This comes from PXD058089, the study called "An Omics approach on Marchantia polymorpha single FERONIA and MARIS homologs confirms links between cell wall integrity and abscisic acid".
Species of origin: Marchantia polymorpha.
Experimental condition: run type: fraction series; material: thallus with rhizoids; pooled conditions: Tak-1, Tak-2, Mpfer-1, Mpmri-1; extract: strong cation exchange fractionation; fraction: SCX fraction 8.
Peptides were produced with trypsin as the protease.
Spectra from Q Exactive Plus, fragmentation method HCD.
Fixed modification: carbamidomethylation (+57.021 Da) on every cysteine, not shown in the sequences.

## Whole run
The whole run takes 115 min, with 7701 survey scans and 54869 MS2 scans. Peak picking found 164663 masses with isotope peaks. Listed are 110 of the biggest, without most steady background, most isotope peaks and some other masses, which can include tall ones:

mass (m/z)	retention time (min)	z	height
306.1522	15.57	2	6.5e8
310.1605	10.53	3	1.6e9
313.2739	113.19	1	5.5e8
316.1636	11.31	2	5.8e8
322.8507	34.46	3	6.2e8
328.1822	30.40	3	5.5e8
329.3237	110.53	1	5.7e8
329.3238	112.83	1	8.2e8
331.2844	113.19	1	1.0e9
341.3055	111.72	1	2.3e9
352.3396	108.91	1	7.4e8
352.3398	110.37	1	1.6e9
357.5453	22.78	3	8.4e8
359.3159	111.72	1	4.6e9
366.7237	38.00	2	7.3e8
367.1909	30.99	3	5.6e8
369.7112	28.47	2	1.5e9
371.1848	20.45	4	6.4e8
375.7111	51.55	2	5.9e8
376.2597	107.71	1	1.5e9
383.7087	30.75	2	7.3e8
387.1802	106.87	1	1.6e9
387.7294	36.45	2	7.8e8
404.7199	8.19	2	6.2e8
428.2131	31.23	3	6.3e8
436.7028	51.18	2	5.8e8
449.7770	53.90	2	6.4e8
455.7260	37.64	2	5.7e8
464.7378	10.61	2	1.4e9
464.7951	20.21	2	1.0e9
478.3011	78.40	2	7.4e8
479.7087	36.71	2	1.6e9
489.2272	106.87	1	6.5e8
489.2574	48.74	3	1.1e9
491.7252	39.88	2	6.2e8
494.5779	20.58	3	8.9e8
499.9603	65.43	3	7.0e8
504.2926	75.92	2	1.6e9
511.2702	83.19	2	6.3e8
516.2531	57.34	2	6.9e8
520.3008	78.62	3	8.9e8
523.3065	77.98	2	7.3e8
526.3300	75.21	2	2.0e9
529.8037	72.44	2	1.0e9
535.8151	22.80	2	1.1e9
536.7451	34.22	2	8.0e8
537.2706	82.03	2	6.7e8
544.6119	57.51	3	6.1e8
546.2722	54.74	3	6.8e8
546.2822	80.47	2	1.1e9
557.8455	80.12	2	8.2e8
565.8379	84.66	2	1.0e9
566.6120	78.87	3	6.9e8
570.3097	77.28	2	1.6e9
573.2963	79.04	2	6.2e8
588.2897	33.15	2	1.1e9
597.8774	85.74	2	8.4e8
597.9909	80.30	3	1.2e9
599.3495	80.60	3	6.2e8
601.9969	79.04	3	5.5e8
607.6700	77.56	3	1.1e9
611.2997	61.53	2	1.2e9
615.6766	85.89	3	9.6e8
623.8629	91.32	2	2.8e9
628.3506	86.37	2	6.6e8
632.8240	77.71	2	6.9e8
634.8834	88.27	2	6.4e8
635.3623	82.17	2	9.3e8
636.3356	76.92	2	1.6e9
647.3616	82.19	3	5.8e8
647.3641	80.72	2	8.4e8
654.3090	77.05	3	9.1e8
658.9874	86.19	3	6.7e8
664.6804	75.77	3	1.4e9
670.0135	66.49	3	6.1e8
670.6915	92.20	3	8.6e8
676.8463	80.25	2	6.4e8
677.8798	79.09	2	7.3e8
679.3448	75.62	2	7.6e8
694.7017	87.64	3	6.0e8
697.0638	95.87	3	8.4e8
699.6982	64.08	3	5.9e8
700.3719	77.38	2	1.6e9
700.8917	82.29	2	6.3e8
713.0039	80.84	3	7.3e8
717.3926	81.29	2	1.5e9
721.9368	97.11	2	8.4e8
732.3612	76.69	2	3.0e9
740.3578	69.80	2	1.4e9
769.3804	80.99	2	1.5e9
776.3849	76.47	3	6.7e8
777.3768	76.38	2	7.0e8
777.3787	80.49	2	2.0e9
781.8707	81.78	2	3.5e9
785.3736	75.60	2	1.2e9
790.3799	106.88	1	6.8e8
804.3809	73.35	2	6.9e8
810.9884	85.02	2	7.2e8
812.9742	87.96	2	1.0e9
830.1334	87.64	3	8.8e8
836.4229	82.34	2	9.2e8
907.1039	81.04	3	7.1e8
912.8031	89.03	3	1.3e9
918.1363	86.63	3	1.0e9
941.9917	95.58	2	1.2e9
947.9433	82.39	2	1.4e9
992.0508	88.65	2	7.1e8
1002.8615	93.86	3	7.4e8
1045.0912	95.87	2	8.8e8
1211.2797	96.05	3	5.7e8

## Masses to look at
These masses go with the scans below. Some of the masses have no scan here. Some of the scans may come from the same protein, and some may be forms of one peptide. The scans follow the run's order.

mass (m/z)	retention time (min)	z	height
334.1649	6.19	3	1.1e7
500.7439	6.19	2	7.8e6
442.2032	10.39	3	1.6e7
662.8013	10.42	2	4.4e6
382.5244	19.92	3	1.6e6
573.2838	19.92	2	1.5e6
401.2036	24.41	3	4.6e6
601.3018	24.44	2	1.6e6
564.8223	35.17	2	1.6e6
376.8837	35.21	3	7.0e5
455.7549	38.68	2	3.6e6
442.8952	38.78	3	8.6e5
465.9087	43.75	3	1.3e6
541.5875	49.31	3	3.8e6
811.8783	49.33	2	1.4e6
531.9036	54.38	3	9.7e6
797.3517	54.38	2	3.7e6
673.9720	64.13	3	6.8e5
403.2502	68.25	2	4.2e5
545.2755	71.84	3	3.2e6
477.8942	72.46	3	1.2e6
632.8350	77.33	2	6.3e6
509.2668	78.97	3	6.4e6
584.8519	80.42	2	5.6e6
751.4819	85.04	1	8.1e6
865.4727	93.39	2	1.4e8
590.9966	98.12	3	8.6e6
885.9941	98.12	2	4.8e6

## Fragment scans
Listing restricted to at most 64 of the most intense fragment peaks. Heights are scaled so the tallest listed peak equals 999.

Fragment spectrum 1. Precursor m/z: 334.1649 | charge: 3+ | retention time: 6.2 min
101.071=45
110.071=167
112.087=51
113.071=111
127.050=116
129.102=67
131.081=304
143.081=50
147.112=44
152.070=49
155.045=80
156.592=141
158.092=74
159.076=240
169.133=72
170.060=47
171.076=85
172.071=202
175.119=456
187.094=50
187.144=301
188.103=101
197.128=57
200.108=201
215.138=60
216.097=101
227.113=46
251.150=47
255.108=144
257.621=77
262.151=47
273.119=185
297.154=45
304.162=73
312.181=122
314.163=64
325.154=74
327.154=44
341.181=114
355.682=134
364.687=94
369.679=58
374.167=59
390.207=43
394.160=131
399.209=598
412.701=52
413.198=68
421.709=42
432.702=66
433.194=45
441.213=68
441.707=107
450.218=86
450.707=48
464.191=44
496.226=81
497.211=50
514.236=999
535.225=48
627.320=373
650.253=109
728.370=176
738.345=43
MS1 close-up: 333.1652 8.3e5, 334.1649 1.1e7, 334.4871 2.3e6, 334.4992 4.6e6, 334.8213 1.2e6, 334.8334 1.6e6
Peak assignments: 175.119 = y1 +R; 312.181 = y2 +H; 156.592 = y2++; 399.209 = y3 +S; 200.108 = y3++; 514.236 = y4 +D; 257.621 = y4++; 627.320 = y5 +L; 314.163 = y5++; 728.370 = y6 +T; 364.687 = y6++; 421.709 = y7++ +N; 450.218 = y8++ +G; 159.076 = b2 +TG; 273.119 = b3 +N; 374.167 = b4 +T; 158.092 = y1-NH3; 496.226 = y4-H2O; 497.211 = y4-NH3; 355.682 = y6-H2O++; 412.701 = y7-H2O++; 413.198 = y7-NH3++; 441.213 = y8-H2O++; 441.707 = y8-NH3++; 255.108 = b3-H2O; 131.081 = a2; 172.071 = int GN; 187.144 = int TL-CO; 188.103 = int NT-CO; 197.128 = int TL-H2O; 215.138 = int TL; 216.097 = int NT; 110.071 = immonium H; 112.087 = immonium R-NH3
Rank 1: TGNTLDSHR [0.99]
Source protein: DSBA-like thioredoxin domain-containing protein (AXG93_3546s1110, A0A176WS30)

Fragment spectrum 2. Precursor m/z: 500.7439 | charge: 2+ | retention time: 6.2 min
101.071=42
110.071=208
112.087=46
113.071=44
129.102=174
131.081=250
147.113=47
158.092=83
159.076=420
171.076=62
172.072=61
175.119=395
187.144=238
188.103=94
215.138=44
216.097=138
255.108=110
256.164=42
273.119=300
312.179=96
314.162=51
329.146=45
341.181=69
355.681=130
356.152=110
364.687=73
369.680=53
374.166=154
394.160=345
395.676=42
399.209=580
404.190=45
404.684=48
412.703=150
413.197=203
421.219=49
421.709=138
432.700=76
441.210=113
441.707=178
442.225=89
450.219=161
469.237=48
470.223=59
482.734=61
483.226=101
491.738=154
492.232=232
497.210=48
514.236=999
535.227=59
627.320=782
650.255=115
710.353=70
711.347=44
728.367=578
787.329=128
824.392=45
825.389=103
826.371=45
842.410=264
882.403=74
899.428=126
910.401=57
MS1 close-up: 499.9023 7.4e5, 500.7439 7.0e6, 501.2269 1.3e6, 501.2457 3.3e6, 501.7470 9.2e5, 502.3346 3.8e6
Same neutral mass as scan 1, at another charge and at about the same time. Recurring here: that scan's y3, y4, y5, y5++, y6, y6++, y7++ and y8++.
Peak assignments: 175.119 = y1 +R; 312.179 = y2 +H; 399.209 = y3 +S; 514.236 = y4 +D; 627.320 = y5 +L; 314.162 = y5++; 728.367 = y6 +T; 364.687 = y6++; 842.410 = y7 +N; 421.709 = y7++; 899.428 = y8 +G; 450.219 = y8++; 159.076 = b2 +TG; 273.119 = b3 +N; 374.166 = b4 +T; 826.371 = b8; 158.092 = y1-NH3; 497.210 = y4-NH3; 710.353 = y6-H2O; 711.347 = y6-NH3; 355.681 = y6-H2O++; 824.392 = y7-H2O; 825.389 = y7-NH3; 412.703 = y7-H2O++; 413.197 = y7-NH3++; 882.403 = y8-NH3; 441.210 = y8-H2O++; 441.707 = y8-NH3++; 255.108 = b3-H2O; 356.152 = b4-H2O; 469.237 = b5-H2O; 470.223 = b5-NH3; 404.684 = b8-H2O++; 131.081 = a2; 491.738 = p-H2O++; 492.232 = p-NH3++; 172.072 = int GN; 187.144 = int TL-CO; 188.103 = int NT-CO; 215.138 = int TL; 216.097 = int NT; 110.071 = immonium H; 112.087 = immonium R-NH3
Rank 1: TGNTLDSHR [0.99]
Source protein: DSBA-like thioredoxin domain-containing protein (AXG93_3546s1110, A0A176WS30)

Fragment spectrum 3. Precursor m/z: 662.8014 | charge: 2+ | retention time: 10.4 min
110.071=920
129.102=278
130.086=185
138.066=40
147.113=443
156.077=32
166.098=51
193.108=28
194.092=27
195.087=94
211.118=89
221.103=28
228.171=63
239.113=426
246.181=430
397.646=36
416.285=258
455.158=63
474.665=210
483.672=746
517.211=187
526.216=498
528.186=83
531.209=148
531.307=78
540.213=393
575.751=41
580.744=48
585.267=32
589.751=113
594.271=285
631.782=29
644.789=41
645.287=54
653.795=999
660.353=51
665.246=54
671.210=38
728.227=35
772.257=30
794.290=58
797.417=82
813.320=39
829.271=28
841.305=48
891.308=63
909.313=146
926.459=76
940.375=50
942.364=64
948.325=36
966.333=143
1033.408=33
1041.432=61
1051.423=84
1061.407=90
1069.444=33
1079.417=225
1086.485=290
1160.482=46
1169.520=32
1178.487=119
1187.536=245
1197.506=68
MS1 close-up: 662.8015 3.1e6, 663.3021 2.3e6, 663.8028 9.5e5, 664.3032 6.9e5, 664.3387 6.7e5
Peak assignments: 147.113 = y1 +K; 246.181 = y2 +V; 416.285 = y4 +GI; 531.307 = y5 +D; 660.353 = y6 +E; 797.417 = y7 +H; 926.459 = y8 +E; 1086.485 = y9 +C; 1187.536 = y10 +T; 594.271 = y10++; 239.113 = b2 +HT; 528.186 = b4 +CE; 665.246 = b5 +H; 794.290 = b6 +E; 397.646 = b6++; 909.313 = b7 +D; 455.158 = b7++; 966.333 = b8 +G; 483.672 = b8++; 1079.417 = b9 +I; 540.213 = b9++; 1178.487 = b10 +V; 589.751 = b10++; 129.102 = y1-H2O; 130.086 = y1-NH3; 228.171 = y2-H2O; 1169.520 = y10-H2O; 585.267 = y10-H2O++; 221.103 = b2-H2O; 891.308 = b7-H2O; 948.325 = b8-H2O; 474.665 = b8-H2O++; 1061.407 = b9-H2O; 531.209 = b9-H2O++; 1160.482 = b10-H2O; 580.744 = b10-H2O++; 211.118 = a2; 1051.423 = a9; 653.795 = p-H2O++; 110.071 = immonium H
Rank 1: HTCEHEDGIVK [0.99]
Source protein: Uncharacterized protein (AXG93_1163s1140, A0A176VW97)

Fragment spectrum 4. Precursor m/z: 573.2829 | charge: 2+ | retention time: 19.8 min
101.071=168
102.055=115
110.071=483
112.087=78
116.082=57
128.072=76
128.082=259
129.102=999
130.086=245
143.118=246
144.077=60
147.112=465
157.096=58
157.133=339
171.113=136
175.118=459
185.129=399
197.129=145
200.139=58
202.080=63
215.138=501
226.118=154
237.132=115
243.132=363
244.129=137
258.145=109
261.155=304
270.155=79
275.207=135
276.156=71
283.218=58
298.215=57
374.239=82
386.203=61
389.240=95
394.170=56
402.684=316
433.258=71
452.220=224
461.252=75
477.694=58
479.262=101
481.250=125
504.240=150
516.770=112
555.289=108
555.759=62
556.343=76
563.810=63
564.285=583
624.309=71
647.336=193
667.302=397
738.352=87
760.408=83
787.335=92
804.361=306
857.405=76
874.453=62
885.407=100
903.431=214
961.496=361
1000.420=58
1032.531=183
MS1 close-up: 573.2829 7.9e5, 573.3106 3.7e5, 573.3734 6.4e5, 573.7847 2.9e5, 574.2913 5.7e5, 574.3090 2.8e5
Peak assignments: 147.112 = y1 +K; 261.155 = y2 +N; 504.240 = y4 +NE; 667.302 = y5 +Y; 804.361 = y6 +H; 402.684 = y6++; 903.431 = y7 +V; 452.220 = y7++; 243.132 = b2 +EI; 479.262 = b4 +VH; 885.407 = b7 +YNE; 129.102 = y1-H2O; 130.086 = y1-NH3; 244.129 = y2-NH3; 787.335 = y6-NH3; 394.170 = y6-NH3++; 461.252 = b4-H2O; 624.309 = b5-H2O; 738.352 = b6-H2O; 102.055 = a1; 215.138 = a2; 237.132 = int VH; 110.071 = immonium H
Rank 1: EIVHYNENK [0.99]
Source protein: Carboxypeptidase (Mp_4g14670, A0AAF6B9X8)

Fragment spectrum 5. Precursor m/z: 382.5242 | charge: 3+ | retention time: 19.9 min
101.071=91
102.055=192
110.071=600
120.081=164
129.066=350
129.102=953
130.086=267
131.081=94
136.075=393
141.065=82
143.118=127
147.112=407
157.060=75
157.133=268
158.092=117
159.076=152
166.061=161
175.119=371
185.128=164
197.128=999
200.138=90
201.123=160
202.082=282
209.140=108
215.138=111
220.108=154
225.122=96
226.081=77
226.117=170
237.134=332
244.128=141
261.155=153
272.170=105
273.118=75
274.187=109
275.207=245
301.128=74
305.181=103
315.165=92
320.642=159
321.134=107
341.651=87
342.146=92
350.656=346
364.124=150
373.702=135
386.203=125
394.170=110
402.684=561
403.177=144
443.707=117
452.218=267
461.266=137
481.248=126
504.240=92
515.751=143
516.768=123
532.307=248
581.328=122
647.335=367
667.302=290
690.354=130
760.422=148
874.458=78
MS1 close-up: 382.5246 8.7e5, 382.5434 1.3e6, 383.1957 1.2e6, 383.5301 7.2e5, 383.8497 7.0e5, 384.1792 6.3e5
The same neutral mass as scan 4, at another charge and at about the same time. The peaks in common include that scan's y1, y2, y4, y5, y6++ and y7++.
Peak assignments: 147.112 = y1 +K; 261.155 = y2 +N; 131.081 = y2++; 504.240 = y4 +NE; 667.302 = y5 +Y; 402.684 = y6++ +H; 452.218 = y7++ +V; 129.102 = y1-H2O; 130.086 = y1-NH3; 244.128 = y2-NH3; 394.170 = y6-NH3++; 443.707 = y7-NH3++; 225.122 = b2-H2O; 102.055 = a1; 215.138 = a2; 110.071 = immonium H; 136.075 = immonium Y
Rank 1: EIVHYNENK [0.99]
Source protein: Carboxypeptidase (Mp_4g14670, A0AAF6B9X8)
Probably co-isolated: IASNLDAADKK, 3+, precursor 382.54. Ions: 185.128 = b2; 275.207 = y2; 386.203 = b4; 532.307 = y5; 647.335 = y6; 760.422 = y7; 874.458 = y8

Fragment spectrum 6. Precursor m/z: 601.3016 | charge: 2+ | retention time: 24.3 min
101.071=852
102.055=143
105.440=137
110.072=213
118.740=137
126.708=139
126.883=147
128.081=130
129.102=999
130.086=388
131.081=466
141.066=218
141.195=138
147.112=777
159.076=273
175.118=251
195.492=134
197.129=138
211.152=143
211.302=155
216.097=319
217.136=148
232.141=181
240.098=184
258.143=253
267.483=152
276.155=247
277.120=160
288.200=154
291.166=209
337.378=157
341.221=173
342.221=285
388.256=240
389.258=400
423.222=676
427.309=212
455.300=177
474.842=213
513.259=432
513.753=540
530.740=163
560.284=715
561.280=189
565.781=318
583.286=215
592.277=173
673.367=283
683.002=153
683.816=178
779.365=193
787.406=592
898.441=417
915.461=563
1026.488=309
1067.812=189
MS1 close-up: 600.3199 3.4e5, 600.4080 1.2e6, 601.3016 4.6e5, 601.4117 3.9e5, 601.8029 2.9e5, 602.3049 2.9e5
Peak assignments: 147.112 = y1 +K; 276.155 = y2 +E; 423.222 = y3 +F; 560.284 = y4 +H; 673.367 = y5 +I; 787.406 = y6 +N; 915.461 = y7 +Q; 565.781 = y9++ +SQ; 159.076 = b2 +AS; 129.102 = y1-H2O; 130.086 = y1-NH3; 258.143 = y2-H2O; 898.441 = y7-NH3; 1026.488 = y8-NH3; 513.259 = y8-H2O++; 513.753 = y8-NH3++; 141.066 = b2-H2O; 131.081 = a2; 216.097 = int SQ; 101.071 = immonium Q; 102.055 = immonium E; 110.072 = immonium H
Rank 1: ASQQNIHFEK [0.99]
Source protein: BRO1 domain-containing protein (Mp_3g15580, A0AAF6B155)

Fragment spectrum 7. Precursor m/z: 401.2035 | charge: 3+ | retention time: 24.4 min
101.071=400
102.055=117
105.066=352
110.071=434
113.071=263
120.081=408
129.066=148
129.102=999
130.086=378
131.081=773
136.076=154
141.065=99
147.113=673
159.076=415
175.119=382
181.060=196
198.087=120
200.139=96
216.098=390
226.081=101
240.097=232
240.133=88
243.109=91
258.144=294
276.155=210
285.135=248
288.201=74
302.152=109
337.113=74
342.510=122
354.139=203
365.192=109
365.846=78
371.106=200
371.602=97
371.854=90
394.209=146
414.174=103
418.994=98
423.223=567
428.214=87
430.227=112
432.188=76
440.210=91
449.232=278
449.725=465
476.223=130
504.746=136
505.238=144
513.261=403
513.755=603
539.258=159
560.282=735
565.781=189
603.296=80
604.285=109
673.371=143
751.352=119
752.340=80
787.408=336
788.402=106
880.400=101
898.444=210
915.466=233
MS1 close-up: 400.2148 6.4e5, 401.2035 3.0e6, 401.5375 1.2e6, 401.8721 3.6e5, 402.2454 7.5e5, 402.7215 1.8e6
The same neutral mass as scan 6, at another charge and at about the same time. The peaks in common include scan 6's y1, y2, y3, y4, y5, y6, y7 and y9++.
Peak assignments: 147.113 = y1 +K; 276.155 = y2 +E; 423.223 = y3 +F; 560.282 = y4 +H; 673.371 = y5 +I; 787.408 = y6 +N; 394.209 = y6++; 915.466 = y7 +Q; 565.781 = y9++ +SQ; 159.076 = b2 +AS; 129.102 = y1-H2O; 130.086 = y1-NH3; 258.144 = y2-H2O; 898.444 = y7-NH3; 449.232 = y7-H2O++; 449.725 = y7-NH3++; 513.261 = y8-H2O++; 513.755 = y8-NH3++; 141.065 = b2-H2O; 131.081 = a2; 198.087 = int SQ-H2O; 216.098 = int SQ; 243.109 = int QN; 285.135 = int HF; 365.192 = int NIH; 414.174 = int HFE; 101.071 = immonium Q; 102.055 = immonium E; 110.071 = immonium H; 120.081 = immonium F
Rank 1: ASQQNIHFEK [0.99]
Source protein: BRO1 domain-containing protein (Mp_3g15580, A0AAF6B155)

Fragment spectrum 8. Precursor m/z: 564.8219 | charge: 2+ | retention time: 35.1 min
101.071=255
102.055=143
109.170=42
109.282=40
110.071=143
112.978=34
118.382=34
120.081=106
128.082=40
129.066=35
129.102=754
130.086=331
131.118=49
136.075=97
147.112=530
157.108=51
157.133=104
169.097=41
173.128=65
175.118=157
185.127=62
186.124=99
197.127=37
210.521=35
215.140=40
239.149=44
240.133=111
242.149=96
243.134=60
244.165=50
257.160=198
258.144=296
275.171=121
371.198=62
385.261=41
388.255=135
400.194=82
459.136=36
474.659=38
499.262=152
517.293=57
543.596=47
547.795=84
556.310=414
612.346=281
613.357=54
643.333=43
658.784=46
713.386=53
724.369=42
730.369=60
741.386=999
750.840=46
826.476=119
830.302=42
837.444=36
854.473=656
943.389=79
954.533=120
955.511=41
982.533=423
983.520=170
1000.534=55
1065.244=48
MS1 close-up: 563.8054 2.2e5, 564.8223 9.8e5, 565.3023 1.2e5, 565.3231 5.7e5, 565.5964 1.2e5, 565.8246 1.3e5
Peak assignments: 147.112 = y1 +K; 275.171 = y2 +Q; 388.255 = y3 +L; 517.293 = y4 +E; 400.194 = b3 +RNE; 499.262 = b4 +V; 612.346 = b5 +L; 741.386 = b6 +E; 371.198 = b6++; 854.473 = b7 +L; 982.533 = b8 +Q; 129.102 = y1-H2O; 130.086 = y1-NH3; 257.160 = y2-H2O; 258.144 = y2-NH3; 613.357 = y5-NH3; 954.533 = y8-H2O; 955.511 = y8-NH3; 837.444 = b7-NH3; 826.476 = a7; 556.310 = p-NH3++; 215.140 = int LE-CO; 242.149 = int LQ; 243.134 = int LE; 101.071 = immonium Q; 102.055 = immonium E
Rank 1: RNEVLELQK [0.99]
Source protein: Ribosomal RNA-processing protein 7 C-terminal domain-containing protein (AXG93_509s1250, A0A176WAG6)

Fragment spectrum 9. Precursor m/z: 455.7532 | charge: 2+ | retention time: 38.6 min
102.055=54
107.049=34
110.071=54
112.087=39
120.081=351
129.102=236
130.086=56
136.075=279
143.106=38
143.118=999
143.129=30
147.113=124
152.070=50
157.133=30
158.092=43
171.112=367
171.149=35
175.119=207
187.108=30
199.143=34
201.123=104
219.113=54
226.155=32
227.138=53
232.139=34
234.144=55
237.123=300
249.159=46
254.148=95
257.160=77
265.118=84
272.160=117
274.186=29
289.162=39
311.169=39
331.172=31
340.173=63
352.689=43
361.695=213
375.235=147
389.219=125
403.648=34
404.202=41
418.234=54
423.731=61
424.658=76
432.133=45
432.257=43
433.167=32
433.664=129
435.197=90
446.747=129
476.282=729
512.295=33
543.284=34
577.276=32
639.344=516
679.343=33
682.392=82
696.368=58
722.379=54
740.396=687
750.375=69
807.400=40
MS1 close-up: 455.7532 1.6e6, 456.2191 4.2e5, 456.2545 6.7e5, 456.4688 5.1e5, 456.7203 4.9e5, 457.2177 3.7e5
Peak assignments: 175.119 = y1 +R; 274.186 = y2 +V; 375.235 = y3 +T; 476.282 = y4 +T; 639.344 = y5 +Y; 740.396 = y6 +T; 171.112 = b2 +GL; 272.160 = b3 +T; 158.092 = y1-NH3; 257.160 = y2-NH3; 311.169 = y5-H2O++; 722.379 = y6-H2O; 361.695 = y6-H2O++; 418.234 = y7-H2O++; 254.148 = b3-H2O; 143.118 = a2; 446.747 = p-H2O++; 201.123 = int TV; 237.123 = int TY-CO; 265.118 = int TY; 112.087 = immonium R-NH3; 136.075 = immonium Y
Rank 1: GLTYTTVR [0.99]
Source protein: Carboxypeptidase (Mp_4g14670, A0AAF6B9X8)

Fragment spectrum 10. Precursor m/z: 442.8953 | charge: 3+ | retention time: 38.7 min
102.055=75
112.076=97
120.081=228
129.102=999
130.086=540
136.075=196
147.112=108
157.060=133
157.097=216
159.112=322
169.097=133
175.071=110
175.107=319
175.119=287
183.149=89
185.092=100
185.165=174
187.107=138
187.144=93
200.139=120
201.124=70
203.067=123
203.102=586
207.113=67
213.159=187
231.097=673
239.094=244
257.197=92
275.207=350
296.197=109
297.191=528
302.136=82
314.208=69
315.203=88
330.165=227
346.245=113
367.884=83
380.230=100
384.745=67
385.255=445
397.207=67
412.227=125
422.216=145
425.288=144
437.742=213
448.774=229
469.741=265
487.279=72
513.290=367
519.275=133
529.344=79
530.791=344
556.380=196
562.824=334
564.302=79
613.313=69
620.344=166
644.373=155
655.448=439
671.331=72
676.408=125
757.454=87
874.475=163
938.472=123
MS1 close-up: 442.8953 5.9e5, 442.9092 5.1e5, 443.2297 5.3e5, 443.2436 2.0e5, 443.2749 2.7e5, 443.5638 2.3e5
Peak assignments: 175.119 = y1 +R; 385.255 = y3 +PL; 676.408 = y5 +YK; 412.227 = y6++ +M[+15.9949]; 938.472 = y7 +D; 469.741 = y7++; 519.275 = y8++ +V; 613.313 = y10++ +TS; 203.102 = b2 +TT; 380.230 = y6-CH4SO++; 874.475 = y7-CH4SO; 437.742 = y7-CH4SO++; 487.279 = y8-CH4SO++; 185.092 = b2-H2O; 175.107 = a2; 302.136 = int SVD; 136.075 = immonium Y
Rank 1: TTSVDM[+15.9949]YKPLR [0.99]
Source protein: BRO1 domain-containing protein (Mp_3g15580, A0AAF6B155)

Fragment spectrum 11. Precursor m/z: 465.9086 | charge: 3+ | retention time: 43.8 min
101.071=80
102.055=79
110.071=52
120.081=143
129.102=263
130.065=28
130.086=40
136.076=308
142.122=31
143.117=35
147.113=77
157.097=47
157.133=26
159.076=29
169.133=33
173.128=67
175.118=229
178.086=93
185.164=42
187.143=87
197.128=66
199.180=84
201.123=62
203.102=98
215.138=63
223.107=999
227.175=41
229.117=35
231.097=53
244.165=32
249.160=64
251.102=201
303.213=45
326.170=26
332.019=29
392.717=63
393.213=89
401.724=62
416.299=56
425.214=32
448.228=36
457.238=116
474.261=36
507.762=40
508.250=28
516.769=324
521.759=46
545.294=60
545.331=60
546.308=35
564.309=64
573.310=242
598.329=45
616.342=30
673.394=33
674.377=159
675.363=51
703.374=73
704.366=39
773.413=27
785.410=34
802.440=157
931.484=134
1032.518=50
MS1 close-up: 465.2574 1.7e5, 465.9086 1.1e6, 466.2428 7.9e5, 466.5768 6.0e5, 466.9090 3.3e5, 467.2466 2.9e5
Peak assignments: 175.118 = y1 +R; 303.213 = y2 +K; 416.299 = y3 +L; 674.377 = y5 +EE; 802.440 = y6 +Q; 401.724 = y6++; 931.484 = y7 +E; 516.769 = y8++ +T; 573.310 = y9++ +L; 251.102 = b2 +SY; 785.410 = y6-NH3; 392.717 = y6-H2O++; 393.213 = y6-NH3++; 457.238 = y7-H2O++; 507.762 = y8-H2O++; 508.250 = y8-NH3++; 564.309 = y9-H2O++; 223.107 = a2; 187.143 = int LT-CO; 197.128 = int LT-H2O; 203.102 = int TE-CO; 215.138 = int LT; 231.097 = int TE; 101.071 = immonium Q; 102.055 = immonium E; 136.076 = immonium Y
Rank 1: SYLTEQEELKR [0.99]
Source protein: Kri1-like C-terminal domain-containing protein (AXG93_1964s1010, A0A176VV26)

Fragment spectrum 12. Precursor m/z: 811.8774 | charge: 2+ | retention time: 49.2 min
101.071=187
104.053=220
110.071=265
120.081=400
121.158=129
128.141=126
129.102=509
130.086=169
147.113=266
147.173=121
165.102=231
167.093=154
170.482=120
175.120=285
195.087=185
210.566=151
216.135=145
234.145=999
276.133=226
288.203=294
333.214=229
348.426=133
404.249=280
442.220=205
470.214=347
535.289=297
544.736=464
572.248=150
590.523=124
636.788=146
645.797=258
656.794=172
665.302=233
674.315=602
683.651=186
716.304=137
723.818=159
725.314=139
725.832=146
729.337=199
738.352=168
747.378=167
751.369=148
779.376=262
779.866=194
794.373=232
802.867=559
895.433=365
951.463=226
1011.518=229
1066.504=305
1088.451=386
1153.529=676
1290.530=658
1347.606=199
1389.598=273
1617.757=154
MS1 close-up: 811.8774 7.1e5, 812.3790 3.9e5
Peak assignments: 147.113 = y1 +K; 234.145 = y2 +S; 333.214 = y3 +V; 404.249 = y4 +A; 535.289 = y5 +M; 751.369 = y7 +TD; 951.463 = y9 +SI; 1066.504 = y10 +D; 1153.529 = y11 +S; 645.797 = y12++ +H; 1347.606 = y13 +G; 674.315 = y13++; 738.352 = y14++ +Q; 276.133 = b2 +FQ; 470.214 = b4 +GH; 1088.451 = b10; 544.736 = b10++; 1290.530 = b12 +MA; 1389.598 = b13 +V; 129.102 = y1-H2O; 130.086 = y1-NH3; 216.135 = y2-H2O; 636.788 = y12-H2O++; 665.302 = y13-H2O++; 729.337 = y14-H2O++; 442.220 = a4; 802.867 = p-H2O++; 167.093 = int GH-CO; 195.087 = int GH; 101.071 = immonium Q; 104.053 = immonium M; 110.071 = immonium H; 120.081 = immonium F
Rank 1: FQGHSDSITDMAVSK [0.99]
Source protein: Uncharacterized protein (AXG93_1163s1140, A0A176VW97)

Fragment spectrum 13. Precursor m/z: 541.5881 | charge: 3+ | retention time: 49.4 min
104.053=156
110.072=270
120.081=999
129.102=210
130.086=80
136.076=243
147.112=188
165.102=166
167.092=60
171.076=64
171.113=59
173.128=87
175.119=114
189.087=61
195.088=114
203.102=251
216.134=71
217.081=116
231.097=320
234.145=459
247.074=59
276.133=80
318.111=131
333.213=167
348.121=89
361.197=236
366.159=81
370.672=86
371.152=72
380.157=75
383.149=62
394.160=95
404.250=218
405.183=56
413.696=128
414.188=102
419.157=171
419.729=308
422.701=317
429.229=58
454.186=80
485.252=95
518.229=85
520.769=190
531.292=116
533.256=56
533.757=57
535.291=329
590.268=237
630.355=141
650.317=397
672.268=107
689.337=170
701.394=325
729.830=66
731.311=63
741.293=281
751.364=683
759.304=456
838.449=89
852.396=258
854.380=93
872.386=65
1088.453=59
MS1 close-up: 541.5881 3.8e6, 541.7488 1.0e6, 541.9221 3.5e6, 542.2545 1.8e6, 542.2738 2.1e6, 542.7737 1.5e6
Same neutral mass as scan 12, in a different charge state and at about the same time. The peaks in common include that scan's b2, b10, y1, y2, y3, y4, y5 and y7.
Peak assignments: 147.112 = y1 +K; 234.145 = y2 +S; 333.213 = y3 +V; 404.250 = y4 +A; 535.291 = y5 +M; 650.317 = y6 +D; 751.364 = y7 +T; 533.757 = y10++ +DSI; 276.133 = b2 +FQ; 672.268 = b6; 759.304 = b7 +S; 380.157 = b7++; 872.386 = b8 +I; 1088.453 = b10 +TD; 129.102 = y1-H2O; 130.086 = y1-NH3; 216.134 = y2-H2O; 741.293 = b7-H2O; 371.152 = b7-H2O++; 854.380 = b8-H2O; 731.311 = a7; 167.092 = int GH-CO; 171.113 = int AV; 189.087 = int TD-CO; 195.088 = int GH; 217.081 = int TD; 247.074 = int DM; 318.111 = int DMA; 348.121 = int TDM; 419.157 = int TDMA; 104.053 = immonium M; 110.072 = immonium H; 120.081 = immonium F
Rank 1: FQGHSDSITDMAVSK [0.99]
Source protein: Uncharacterized protein (AXG93_1163s1140, A0A176VW97)

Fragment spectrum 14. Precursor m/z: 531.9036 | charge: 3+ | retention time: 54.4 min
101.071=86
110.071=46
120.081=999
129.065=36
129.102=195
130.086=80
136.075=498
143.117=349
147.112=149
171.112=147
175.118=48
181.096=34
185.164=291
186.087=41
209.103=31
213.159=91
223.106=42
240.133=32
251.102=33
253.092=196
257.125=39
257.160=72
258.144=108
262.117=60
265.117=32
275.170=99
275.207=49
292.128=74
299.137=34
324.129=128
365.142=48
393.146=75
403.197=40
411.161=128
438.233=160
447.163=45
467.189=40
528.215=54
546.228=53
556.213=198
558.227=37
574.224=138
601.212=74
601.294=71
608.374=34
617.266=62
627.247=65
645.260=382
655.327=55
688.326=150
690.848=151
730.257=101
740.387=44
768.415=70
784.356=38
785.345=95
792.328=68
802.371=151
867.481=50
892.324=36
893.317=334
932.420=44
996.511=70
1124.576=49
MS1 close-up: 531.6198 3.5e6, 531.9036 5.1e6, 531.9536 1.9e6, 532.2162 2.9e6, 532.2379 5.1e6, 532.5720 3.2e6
Peak assignments: 147.112 = y1 +K; 275.170 = y2 +Q; 438.233 = y3 +Y; 601.294 = y4 +Y; 688.326 = y5 +S; 802.371 = y6 +N; 253.092 = b2 +DH; 324.129 = b3 +A; 411.161 = b4 +S; 574.224 = b5 +Y; 645.260 = b6 +A; 792.328 = b7 +F; 129.102 = y1-H2O; 130.086 = y1-NH3; 257.160 = y2-H2O; 258.144 = y2-NH3; 784.356 = y6-H2O; 785.345 = y6-NH3; 932.420 = y7-NH3; 393.146 = b4-H2O; 556.213 = b5-H2O; 627.247 = b6-H2O; 546.228 = a5; 617.266 = a6; 209.103 = int HA; 223.106 = int SY-CO; 251.102 = int SY; 262.117 = int FN; 292.128 = int YQ; 365.142 = int NSY; 101.071 = immonium Q; 110.071 = immonium H; 120.081 = immonium F; 136.075 = immonium Y
Rank 1: DHASYAFNSYYQK [0.99]
Source protein: X8 domain-containing protein (AXG93_4794s1250, A0A176VGD5)

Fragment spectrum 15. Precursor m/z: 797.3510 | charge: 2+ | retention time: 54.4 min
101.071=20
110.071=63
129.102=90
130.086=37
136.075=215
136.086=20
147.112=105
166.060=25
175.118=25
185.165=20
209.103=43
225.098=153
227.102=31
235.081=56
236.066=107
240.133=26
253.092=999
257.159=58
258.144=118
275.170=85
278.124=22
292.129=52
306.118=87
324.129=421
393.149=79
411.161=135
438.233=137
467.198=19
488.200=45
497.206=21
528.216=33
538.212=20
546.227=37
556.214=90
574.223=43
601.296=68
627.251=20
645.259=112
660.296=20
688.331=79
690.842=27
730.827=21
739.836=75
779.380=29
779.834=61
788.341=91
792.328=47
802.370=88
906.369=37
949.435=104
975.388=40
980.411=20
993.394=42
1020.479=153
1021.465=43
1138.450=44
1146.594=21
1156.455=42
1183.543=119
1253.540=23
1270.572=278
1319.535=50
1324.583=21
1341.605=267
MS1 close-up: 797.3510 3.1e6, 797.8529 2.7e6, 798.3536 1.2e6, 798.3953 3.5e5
Same neutral mass as scan 14, at another charge and at about the same time. The peaks in common include that scan's b6, b7, y1, y2, y3, y4, y5 and y6.
Peak assignments: 147.112 = y1 +K; 275.170 = y2 +Q; 438.233 = y3 +Y; 601.296 = y4 +Y; 688.331 = y5 +S; 802.370 = y6 +N; 949.435 = y7 +F; 1020.479 = y8 +A; 1183.543 = y9 +Y; 1270.572 = y10 +S; 1341.605 = y11 +A; 739.836 = y12++ +H; 253.092 = b2 +DH; 324.129 = b3 +A; 411.161 = b4 +S; 574.223 = b5 +Y; 645.259 = b6 +A; 792.328 = b7 +F; 906.369 = b8 +N; 993.394 = b9 +S; 497.206 = b9++; 1156.455 = b10 +Y; 1319.535 = b11 +Y; 129.102 = y1-H2O; 130.086 = y1-NH3; 257.159 = y2-H2O; 258.144 = y2-NH3; 1253.540 = y10-NH3; 1324.583 = y11-NH3; 730.827 = y12-H2O++; 235.081 = b2-H2O; 306.118 = b3-H2O; 393.149 = b4-H2O; 556.214 = b5-H2O; 627.251 = b6-H2O; 975.388 = b9-H2O; 488.200 = b9-H2O++; 1138.450 = b10-H2O; 225.098 = a2; 546.227 = a5; 788.341 = p-H2O++; 209.103 = int HA; 292.129 = int YQ; 101.071 = immonium Q; 110.071 = immonium H; 136.075 = immonium Y
Rank 1: DHASYAFNSYYQK [0.99]
Source protein: X8 domain-containing protein (AXG93_4794s1250, A0A176VGD5)

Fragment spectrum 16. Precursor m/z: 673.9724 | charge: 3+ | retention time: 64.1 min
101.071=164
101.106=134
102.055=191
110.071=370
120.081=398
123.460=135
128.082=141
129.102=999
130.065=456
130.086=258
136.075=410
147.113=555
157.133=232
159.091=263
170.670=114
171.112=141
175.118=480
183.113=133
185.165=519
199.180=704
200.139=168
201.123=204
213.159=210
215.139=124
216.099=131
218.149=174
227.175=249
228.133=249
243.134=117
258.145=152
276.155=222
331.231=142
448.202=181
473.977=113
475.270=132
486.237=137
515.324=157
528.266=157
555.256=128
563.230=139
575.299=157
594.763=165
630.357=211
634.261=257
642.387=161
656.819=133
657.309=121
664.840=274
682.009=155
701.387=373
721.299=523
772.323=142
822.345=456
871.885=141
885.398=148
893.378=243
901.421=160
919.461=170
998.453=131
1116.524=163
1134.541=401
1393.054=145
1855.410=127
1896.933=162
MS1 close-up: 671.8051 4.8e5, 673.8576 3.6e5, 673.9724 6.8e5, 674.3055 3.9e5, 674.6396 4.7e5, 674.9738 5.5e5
Peak assignments: 147.113 = y1 +K; 276.155 = y2 +E; 448.202 = y4 +GD; 563.230 = y5 +D; 634.261 = y6 +A; 721.299 = y7 +S; 822.345 = y8 +T; 893.378 = y9 +A; 227.175 = b2 +IL; 129.102 = y1-H2O; 130.086 = y1-NH3; 258.145 = y2-H2O; 772.323 = y14-H2O++; 555.256 = b9-H2O++; 199.180 = a2; 101.106 = immonium K; 102.055 = immonium E; 110.071 = immonium H; 159.091 = immonium W
Rank 1: ILTMHDTWEATSADGDEK [0.99]
Source protein: Tubby C-terminal domain-containing protein (AXG93_150s1220, A0A176WFL1)

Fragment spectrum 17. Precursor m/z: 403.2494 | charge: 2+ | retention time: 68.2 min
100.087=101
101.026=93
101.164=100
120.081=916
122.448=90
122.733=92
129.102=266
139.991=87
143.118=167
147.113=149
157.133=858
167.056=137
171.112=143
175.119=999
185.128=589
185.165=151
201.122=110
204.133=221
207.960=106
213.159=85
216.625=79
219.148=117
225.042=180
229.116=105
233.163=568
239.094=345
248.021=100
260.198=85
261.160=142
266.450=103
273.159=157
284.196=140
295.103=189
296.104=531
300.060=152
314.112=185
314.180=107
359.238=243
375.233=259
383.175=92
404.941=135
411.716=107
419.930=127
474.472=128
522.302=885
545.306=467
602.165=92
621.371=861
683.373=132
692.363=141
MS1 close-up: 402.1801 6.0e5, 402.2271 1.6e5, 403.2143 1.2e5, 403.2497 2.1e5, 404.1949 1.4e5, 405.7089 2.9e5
Peak assignments: 175.119 = y1 +R; 375.233 = y3 +LS; 522.302 = y4 +F; 621.371 = y5 +V; 185.128 = b2 +AL; 284.196 = b3 +V; 157.133 = a2; 185.165 = int LV-CO; 201.122 = int LS; 213.159 = int LV; 233.163 = int FL-CO; 261.160 = int FL; 120.081 = immonium F
Rank 1: ALVFLSR [0.50]
Source protein: Tubby C-terminal domain-containing protein (AXG93_150s1220, A0A176WFL1), if the peptide is right

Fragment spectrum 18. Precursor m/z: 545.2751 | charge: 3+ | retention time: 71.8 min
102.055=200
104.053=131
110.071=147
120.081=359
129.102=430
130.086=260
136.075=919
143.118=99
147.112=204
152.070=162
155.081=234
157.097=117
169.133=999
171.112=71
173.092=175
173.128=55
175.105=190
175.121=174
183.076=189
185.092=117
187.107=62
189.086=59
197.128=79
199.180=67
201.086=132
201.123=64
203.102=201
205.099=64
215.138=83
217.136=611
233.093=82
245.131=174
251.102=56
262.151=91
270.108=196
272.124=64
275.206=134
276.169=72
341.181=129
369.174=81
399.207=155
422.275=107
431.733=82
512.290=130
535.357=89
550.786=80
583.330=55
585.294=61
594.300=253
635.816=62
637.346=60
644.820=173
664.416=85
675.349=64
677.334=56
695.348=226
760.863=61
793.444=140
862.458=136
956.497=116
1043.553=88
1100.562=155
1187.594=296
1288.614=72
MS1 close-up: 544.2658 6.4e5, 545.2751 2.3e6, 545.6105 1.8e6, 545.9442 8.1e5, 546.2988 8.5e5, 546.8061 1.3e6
Peak assignments: 147.112 = y1 +K; 275.206 = y2 +K; 422.275 = y3 +F; 535.357 = y4 +L; 793.444 = y6 +EE; 956.497 = y7 +Y; 1043.553 = y8 +S; 1100.562 = y9 +G; 550.786 = y9++; 1187.594 = y10 +S; 594.300 = y10++; 644.820 = y11++ +T; 695.348 = y12++ +T; 760.863 = y13++ +M; 245.131 = b2 +LM; 129.102 = y1-H2O; 130.086 = y1-NH3; 585.294 = y10-H2O++; 635.816 = y11-H2O++; 217.136 = a2; 185.092 = int TT-H2O; 189.086 = int TS; 203.102 = int TT; 205.099 = int MT-CO; 233.093 = int MT; 251.102 = int SY; 276.169 = int FK; 102.055 = immonium E; 104.053 = immonium M; 120.081 = immonium F; 136.075 = immonium Y
Rank 1: LMTTSGSYEELFKK [0.99]
Source protein: BRO1 domain-containing protein (Mp_3g15580, A0AAF6B155)

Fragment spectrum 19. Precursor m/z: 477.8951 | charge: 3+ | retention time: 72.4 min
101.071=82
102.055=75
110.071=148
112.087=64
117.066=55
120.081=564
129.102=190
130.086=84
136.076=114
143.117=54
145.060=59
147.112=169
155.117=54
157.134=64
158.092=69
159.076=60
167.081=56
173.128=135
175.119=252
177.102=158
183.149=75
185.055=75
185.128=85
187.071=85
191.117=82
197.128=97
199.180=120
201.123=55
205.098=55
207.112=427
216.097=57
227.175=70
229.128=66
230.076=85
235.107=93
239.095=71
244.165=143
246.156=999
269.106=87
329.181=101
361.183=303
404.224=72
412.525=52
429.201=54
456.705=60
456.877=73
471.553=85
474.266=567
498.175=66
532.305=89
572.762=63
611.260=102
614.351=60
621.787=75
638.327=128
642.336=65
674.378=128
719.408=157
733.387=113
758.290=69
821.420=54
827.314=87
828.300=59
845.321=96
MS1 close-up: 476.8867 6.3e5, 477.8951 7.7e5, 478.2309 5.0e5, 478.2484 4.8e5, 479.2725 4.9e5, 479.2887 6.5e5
Peak assignments: 175.119 = y1 +R; 246.156 = y2 +A; 361.183 = y3 +D; 474.266 = y4 +L; 674.378 = y6 +SI; 821.420 = y7 +M[+15.9949]; 230.076 = b2 +DN; 498.175 = b4 +MH; 611.260 = b5 +L; 758.290 = b6 +M[+15.9949]; 845.321 = b7 +S; 158.092 = y1-NH3; 229.128 = y2-NH3; 329.181 = y6-NH3++; 827.314 = b7-H2O; 828.300 = b7-NH3; 159.076 = int DA-CO; 173.128 = int SI-CO; 187.071 = int DA; 199.180 = int IL-CO; 201.123 = int SI; 227.175 = int IL; 269.106 = int MH; 110.071 = immonium H; 112.087 = immonium R-NH3
Rank 1: DNMHLM[+15.9949]SILDAR [0.99]
Source protein: BRO1 domain-containing protein (Mp_3g15580, A0AAF6B155)

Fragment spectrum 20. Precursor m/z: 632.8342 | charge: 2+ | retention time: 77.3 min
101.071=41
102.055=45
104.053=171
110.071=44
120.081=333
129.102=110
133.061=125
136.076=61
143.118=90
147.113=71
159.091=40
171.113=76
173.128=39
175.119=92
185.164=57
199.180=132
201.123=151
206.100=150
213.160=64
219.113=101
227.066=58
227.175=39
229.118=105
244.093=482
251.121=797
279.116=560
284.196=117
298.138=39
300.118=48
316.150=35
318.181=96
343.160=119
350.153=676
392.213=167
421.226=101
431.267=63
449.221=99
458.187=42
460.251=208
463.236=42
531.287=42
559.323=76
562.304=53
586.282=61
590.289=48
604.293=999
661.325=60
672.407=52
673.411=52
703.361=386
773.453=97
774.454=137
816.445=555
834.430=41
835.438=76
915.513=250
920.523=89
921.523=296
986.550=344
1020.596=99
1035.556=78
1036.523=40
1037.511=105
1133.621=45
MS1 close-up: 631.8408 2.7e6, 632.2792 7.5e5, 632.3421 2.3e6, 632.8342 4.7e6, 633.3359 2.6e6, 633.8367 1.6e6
Peak assignments: 147.113 = y1 +K; 392.213 = y4 +SSA; 604.293 = y6 +PD; 703.361 = y7 +V; 816.445 = y8 +L; 915.513 = y9 +V; 986.550 = y10 +A; 1133.621 = y11 +F; 279.116 = b2 +MF; 350.153 = b3 +A; 449.221 = b4 +V; 562.304 = b5 +L; 129.102 = y1-H2O; 201.123 = y2-NH3; 586.282 = y6-H2O; 251.121 = a2; 421.226 = a4; 143.118 = int AV-CO; 171.113 = int AV; 185.164 = int VL-CO; 213.160 = int VL; 219.113 = int FA; 284.196 = int AVL; 300.118 = int PDS; 318.181 = int FAV; 431.267 = int FAVL; 458.187 = int PDSSA; 104.053 = immonium M; 120.081 = immonium F
Rank 1: MFAVLVPDSSAK [0.99]
Source protein: BRO1 domain-containing protein (Mp_3g15580, A0AAF6B155)

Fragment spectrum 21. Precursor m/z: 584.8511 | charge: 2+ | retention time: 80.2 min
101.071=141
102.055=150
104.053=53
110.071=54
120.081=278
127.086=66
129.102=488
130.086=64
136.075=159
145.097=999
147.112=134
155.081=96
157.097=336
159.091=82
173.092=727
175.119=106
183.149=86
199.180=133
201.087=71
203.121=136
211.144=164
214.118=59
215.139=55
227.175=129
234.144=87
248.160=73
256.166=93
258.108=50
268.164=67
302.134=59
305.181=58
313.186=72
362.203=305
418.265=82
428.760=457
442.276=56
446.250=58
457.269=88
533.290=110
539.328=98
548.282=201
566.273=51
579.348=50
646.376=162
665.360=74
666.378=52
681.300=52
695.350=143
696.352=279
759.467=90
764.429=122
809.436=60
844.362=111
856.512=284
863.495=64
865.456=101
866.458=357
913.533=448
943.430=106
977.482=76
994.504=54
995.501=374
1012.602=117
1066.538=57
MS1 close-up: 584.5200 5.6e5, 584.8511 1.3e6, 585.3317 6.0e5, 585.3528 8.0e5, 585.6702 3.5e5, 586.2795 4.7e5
Peak assignments: 147.112 = y1 +K; 248.160 = y2 +T; 418.265 = y4 +AV; 533.290 = y5 +D; 646.376 = y6 +L; 759.467 = y7 +L; 856.512 = y8 +P; 428.760 = y8++; 913.533 = y9 +G; 457.269 = y9++; 1012.602 = y10 +V; 157.097 = b2 +GV; 256.166 = b3 +V; 313.186 = b4 +G; 130.086 = y1-NH3; 129.102 = a2; 268.164 = int GPL
Rank 1: GVVGPLLDAVTK [0.99]
Source protein: BRO1 domain-containing protein (Mp_3g15580, A0AAF6B155)

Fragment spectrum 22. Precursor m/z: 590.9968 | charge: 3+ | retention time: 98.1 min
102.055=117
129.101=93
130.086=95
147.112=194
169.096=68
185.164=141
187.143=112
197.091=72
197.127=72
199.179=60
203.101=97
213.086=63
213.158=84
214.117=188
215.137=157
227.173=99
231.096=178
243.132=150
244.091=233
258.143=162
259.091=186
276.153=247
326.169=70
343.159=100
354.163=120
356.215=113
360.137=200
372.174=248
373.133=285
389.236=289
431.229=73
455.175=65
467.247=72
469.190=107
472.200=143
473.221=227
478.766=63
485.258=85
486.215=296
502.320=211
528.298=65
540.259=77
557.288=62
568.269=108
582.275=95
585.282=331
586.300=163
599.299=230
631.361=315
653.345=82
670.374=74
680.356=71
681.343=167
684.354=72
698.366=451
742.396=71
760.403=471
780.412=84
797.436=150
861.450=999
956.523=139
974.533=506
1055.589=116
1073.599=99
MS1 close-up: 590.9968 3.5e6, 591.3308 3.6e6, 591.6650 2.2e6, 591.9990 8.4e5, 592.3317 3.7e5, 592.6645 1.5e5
Peak assignments: 147.112 = y1 +K; 276.153 = y2 +E; 389.236 = y3 +L; 502.320 = y4 +L; 631.361 = y5 +E; 760.403 = y6 +E; 861.450 = y7 +T; 431.229 = y7++; 974.533 = y8 +L; 1073.599 = y9 +V; 214.117 = b2 +VN; 343.159 = b3 +E; 472.200 = b4 +E; 585.282 = b5 +L; 698.366 = b6 +L; 797.436 = b7 +V; 129.101 = y1-H2O; 130.086 = y1-NH3; 258.143 = y2-H2O; 742.396 = y6-H2O; 956.523 = y8-H2O; 478.766 = y8-H2O++; 1055.589 = y9-H2O; 528.298 = y9-H2O++; 197.091 = b2-NH3; 455.175 = b4-NH3; 680.356 = b6-H2O; 681.343 = b6-NH3; 780.412 = b7-NH3; 557.288 = a5; 670.374 = a6; 185.164 = int LV-CO; 187.143 = int LT-CO; 197.127 = int LT-H2O; 199.179 = int LL-CO; 203.101 = int TE-CO; 213.086 = int TE-H2O; 213.158 = int LV; 215.137 = int LT; 227.173 = int LL; 231.096 = int TE; 243.132 = int EL; 244.091 = int NE; 259.091 = int EE; 354.163 = int EEL-H2O; 356.215 = int ELL; 360.137 = int TEE; 372.174 = int EEL; 373.133 = int NEE; 473.221 = int LTEE; 485.258 = int EELL; 486.215 = int NEEL; 102.055 = immonium E
Rank 1: VNEELLVLTEELLEK [0.99]
Source protein: BRO1 domain-containing protein (Mp_3g15580, A0AAF6B155)

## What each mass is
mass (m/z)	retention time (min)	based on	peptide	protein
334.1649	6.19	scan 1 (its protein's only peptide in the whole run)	TGNTLDSHR	DSBA-like thioredoxin domain-containing protein (A0A176WS30) (rests on one peptide)
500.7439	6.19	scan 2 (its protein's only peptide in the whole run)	TGNTLDSHR	DSBA-like thioredoxin domain-containing protein (A0A176WS30) (rests on one peptide)
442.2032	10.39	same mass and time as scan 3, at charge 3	HTCEHEDGIVK	Uncharacterized protein (A0A176VW97)
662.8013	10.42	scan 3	HTCEHEDGIVK	Uncharacterized protein (A0A176VW97)
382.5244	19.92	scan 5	EIVHYNENK	Carboxypeptidase (A0AAF6B9X8)
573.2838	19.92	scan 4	EIVHYNENK	Carboxypeptidase (A0AAF6B9X8)
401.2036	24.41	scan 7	ASQQNIHFEK	BRO1 domain-containing protein (A0AAF6B155)
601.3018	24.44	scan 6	ASQQNIHFEK	BRO1 domain-containing protein (A0AAF6B155)
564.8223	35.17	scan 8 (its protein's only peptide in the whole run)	RNEVLELQK	Ribosomal RNA-processing protein 7 C-terminal domain-containing protein (A0A176WAG6) (rests on one peptide)
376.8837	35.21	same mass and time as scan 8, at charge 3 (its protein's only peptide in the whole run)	RNEVLELQK	Ribosomal RNA-processing protein 7 C-terminal domain-containing protein (A0A176WAG6) (rests on one peptide)
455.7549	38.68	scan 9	GLTYTTVR	Carboxypeptidase (A0AAF6B9X8)
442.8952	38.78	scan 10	TTSVDM[+15.9949]YKPLR	BRO1 domain-containing protein (A0AAF6B155)
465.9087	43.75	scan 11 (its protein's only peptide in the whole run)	SYLTEQEELKR	Kri1-like C-terminal domain-containing protein (A0A176VV26) (rests on one peptide)
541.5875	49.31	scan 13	FQGHSDSITDMAVSK	Uncharacterized protein (A0A176VW97)
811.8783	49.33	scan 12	FQGHSDSITDMAVSK	Uncharacterized protein (A0A176VW97)
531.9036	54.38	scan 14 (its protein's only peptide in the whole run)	DHASYAFNSYYQK	X8 domain-containing protein (A0A176VGD5) (rests on one peptide)
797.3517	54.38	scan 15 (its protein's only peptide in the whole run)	DHASYAFNSYYQK	X8 domain-containing protein (A0A176VGD5) (rests on one peptide)
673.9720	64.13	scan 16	ILTMHDTWEATSADGDEK	Tubby C-terminal domain-containing protein (A0A176WFL1)
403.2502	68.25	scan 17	ALVFLSR (uncertain)	Tubby C-terminal domain-containing protein (A0A176WFL1), if the peptide is right
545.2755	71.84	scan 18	LMTTSGSYEELFKK	BRO1 domain-containing protein (A0AAF6B155)
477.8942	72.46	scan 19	DNMHLM[+15.9949]SILDAR	BRO1 domain-containing protein (A0AAF6B155)
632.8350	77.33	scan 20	MFAVLVPDSSAK	BRO1 domain-containing protein (A0AAF6B155)
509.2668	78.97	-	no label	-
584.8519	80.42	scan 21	GVVGPLLDAVTK	BRO1 domain-containing protein (A0AAF6B155)
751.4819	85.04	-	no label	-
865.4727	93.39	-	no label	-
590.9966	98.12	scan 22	VNEELLVLTEELLEK	BRO1 domain-containing protein (A0AAF6B155)
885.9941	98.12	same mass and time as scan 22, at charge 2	VNEELLVLTEELLEK	BRO1 domain-containing protein (A0AAF6B155)

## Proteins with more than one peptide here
- Scans 3, 12 and 13: 2 peptides of Uncharacterized protein (AXG93_1163s1140, A0A176VW97). These scans cover residues 320-330 and 363-377 of its 398 residues.
- Scans 4, 5 and 9: 2 peptides of Carboxypeptidase (Mp_4g14670, A0AAF6B9X8). These scans cover residues 193-201 and 432-439 of its 470 residues.
- Scans 6, 7, 10, 18, 19, 20, 21 and 22: 7 peptides of BRO1 domain-containing protein (Mp_3g15580, A0AAF6B155). These scans cover residues 19-29, 111-120, 297-308, 363-374, 456-470, 525-536 and 597-610 of its 894 residues.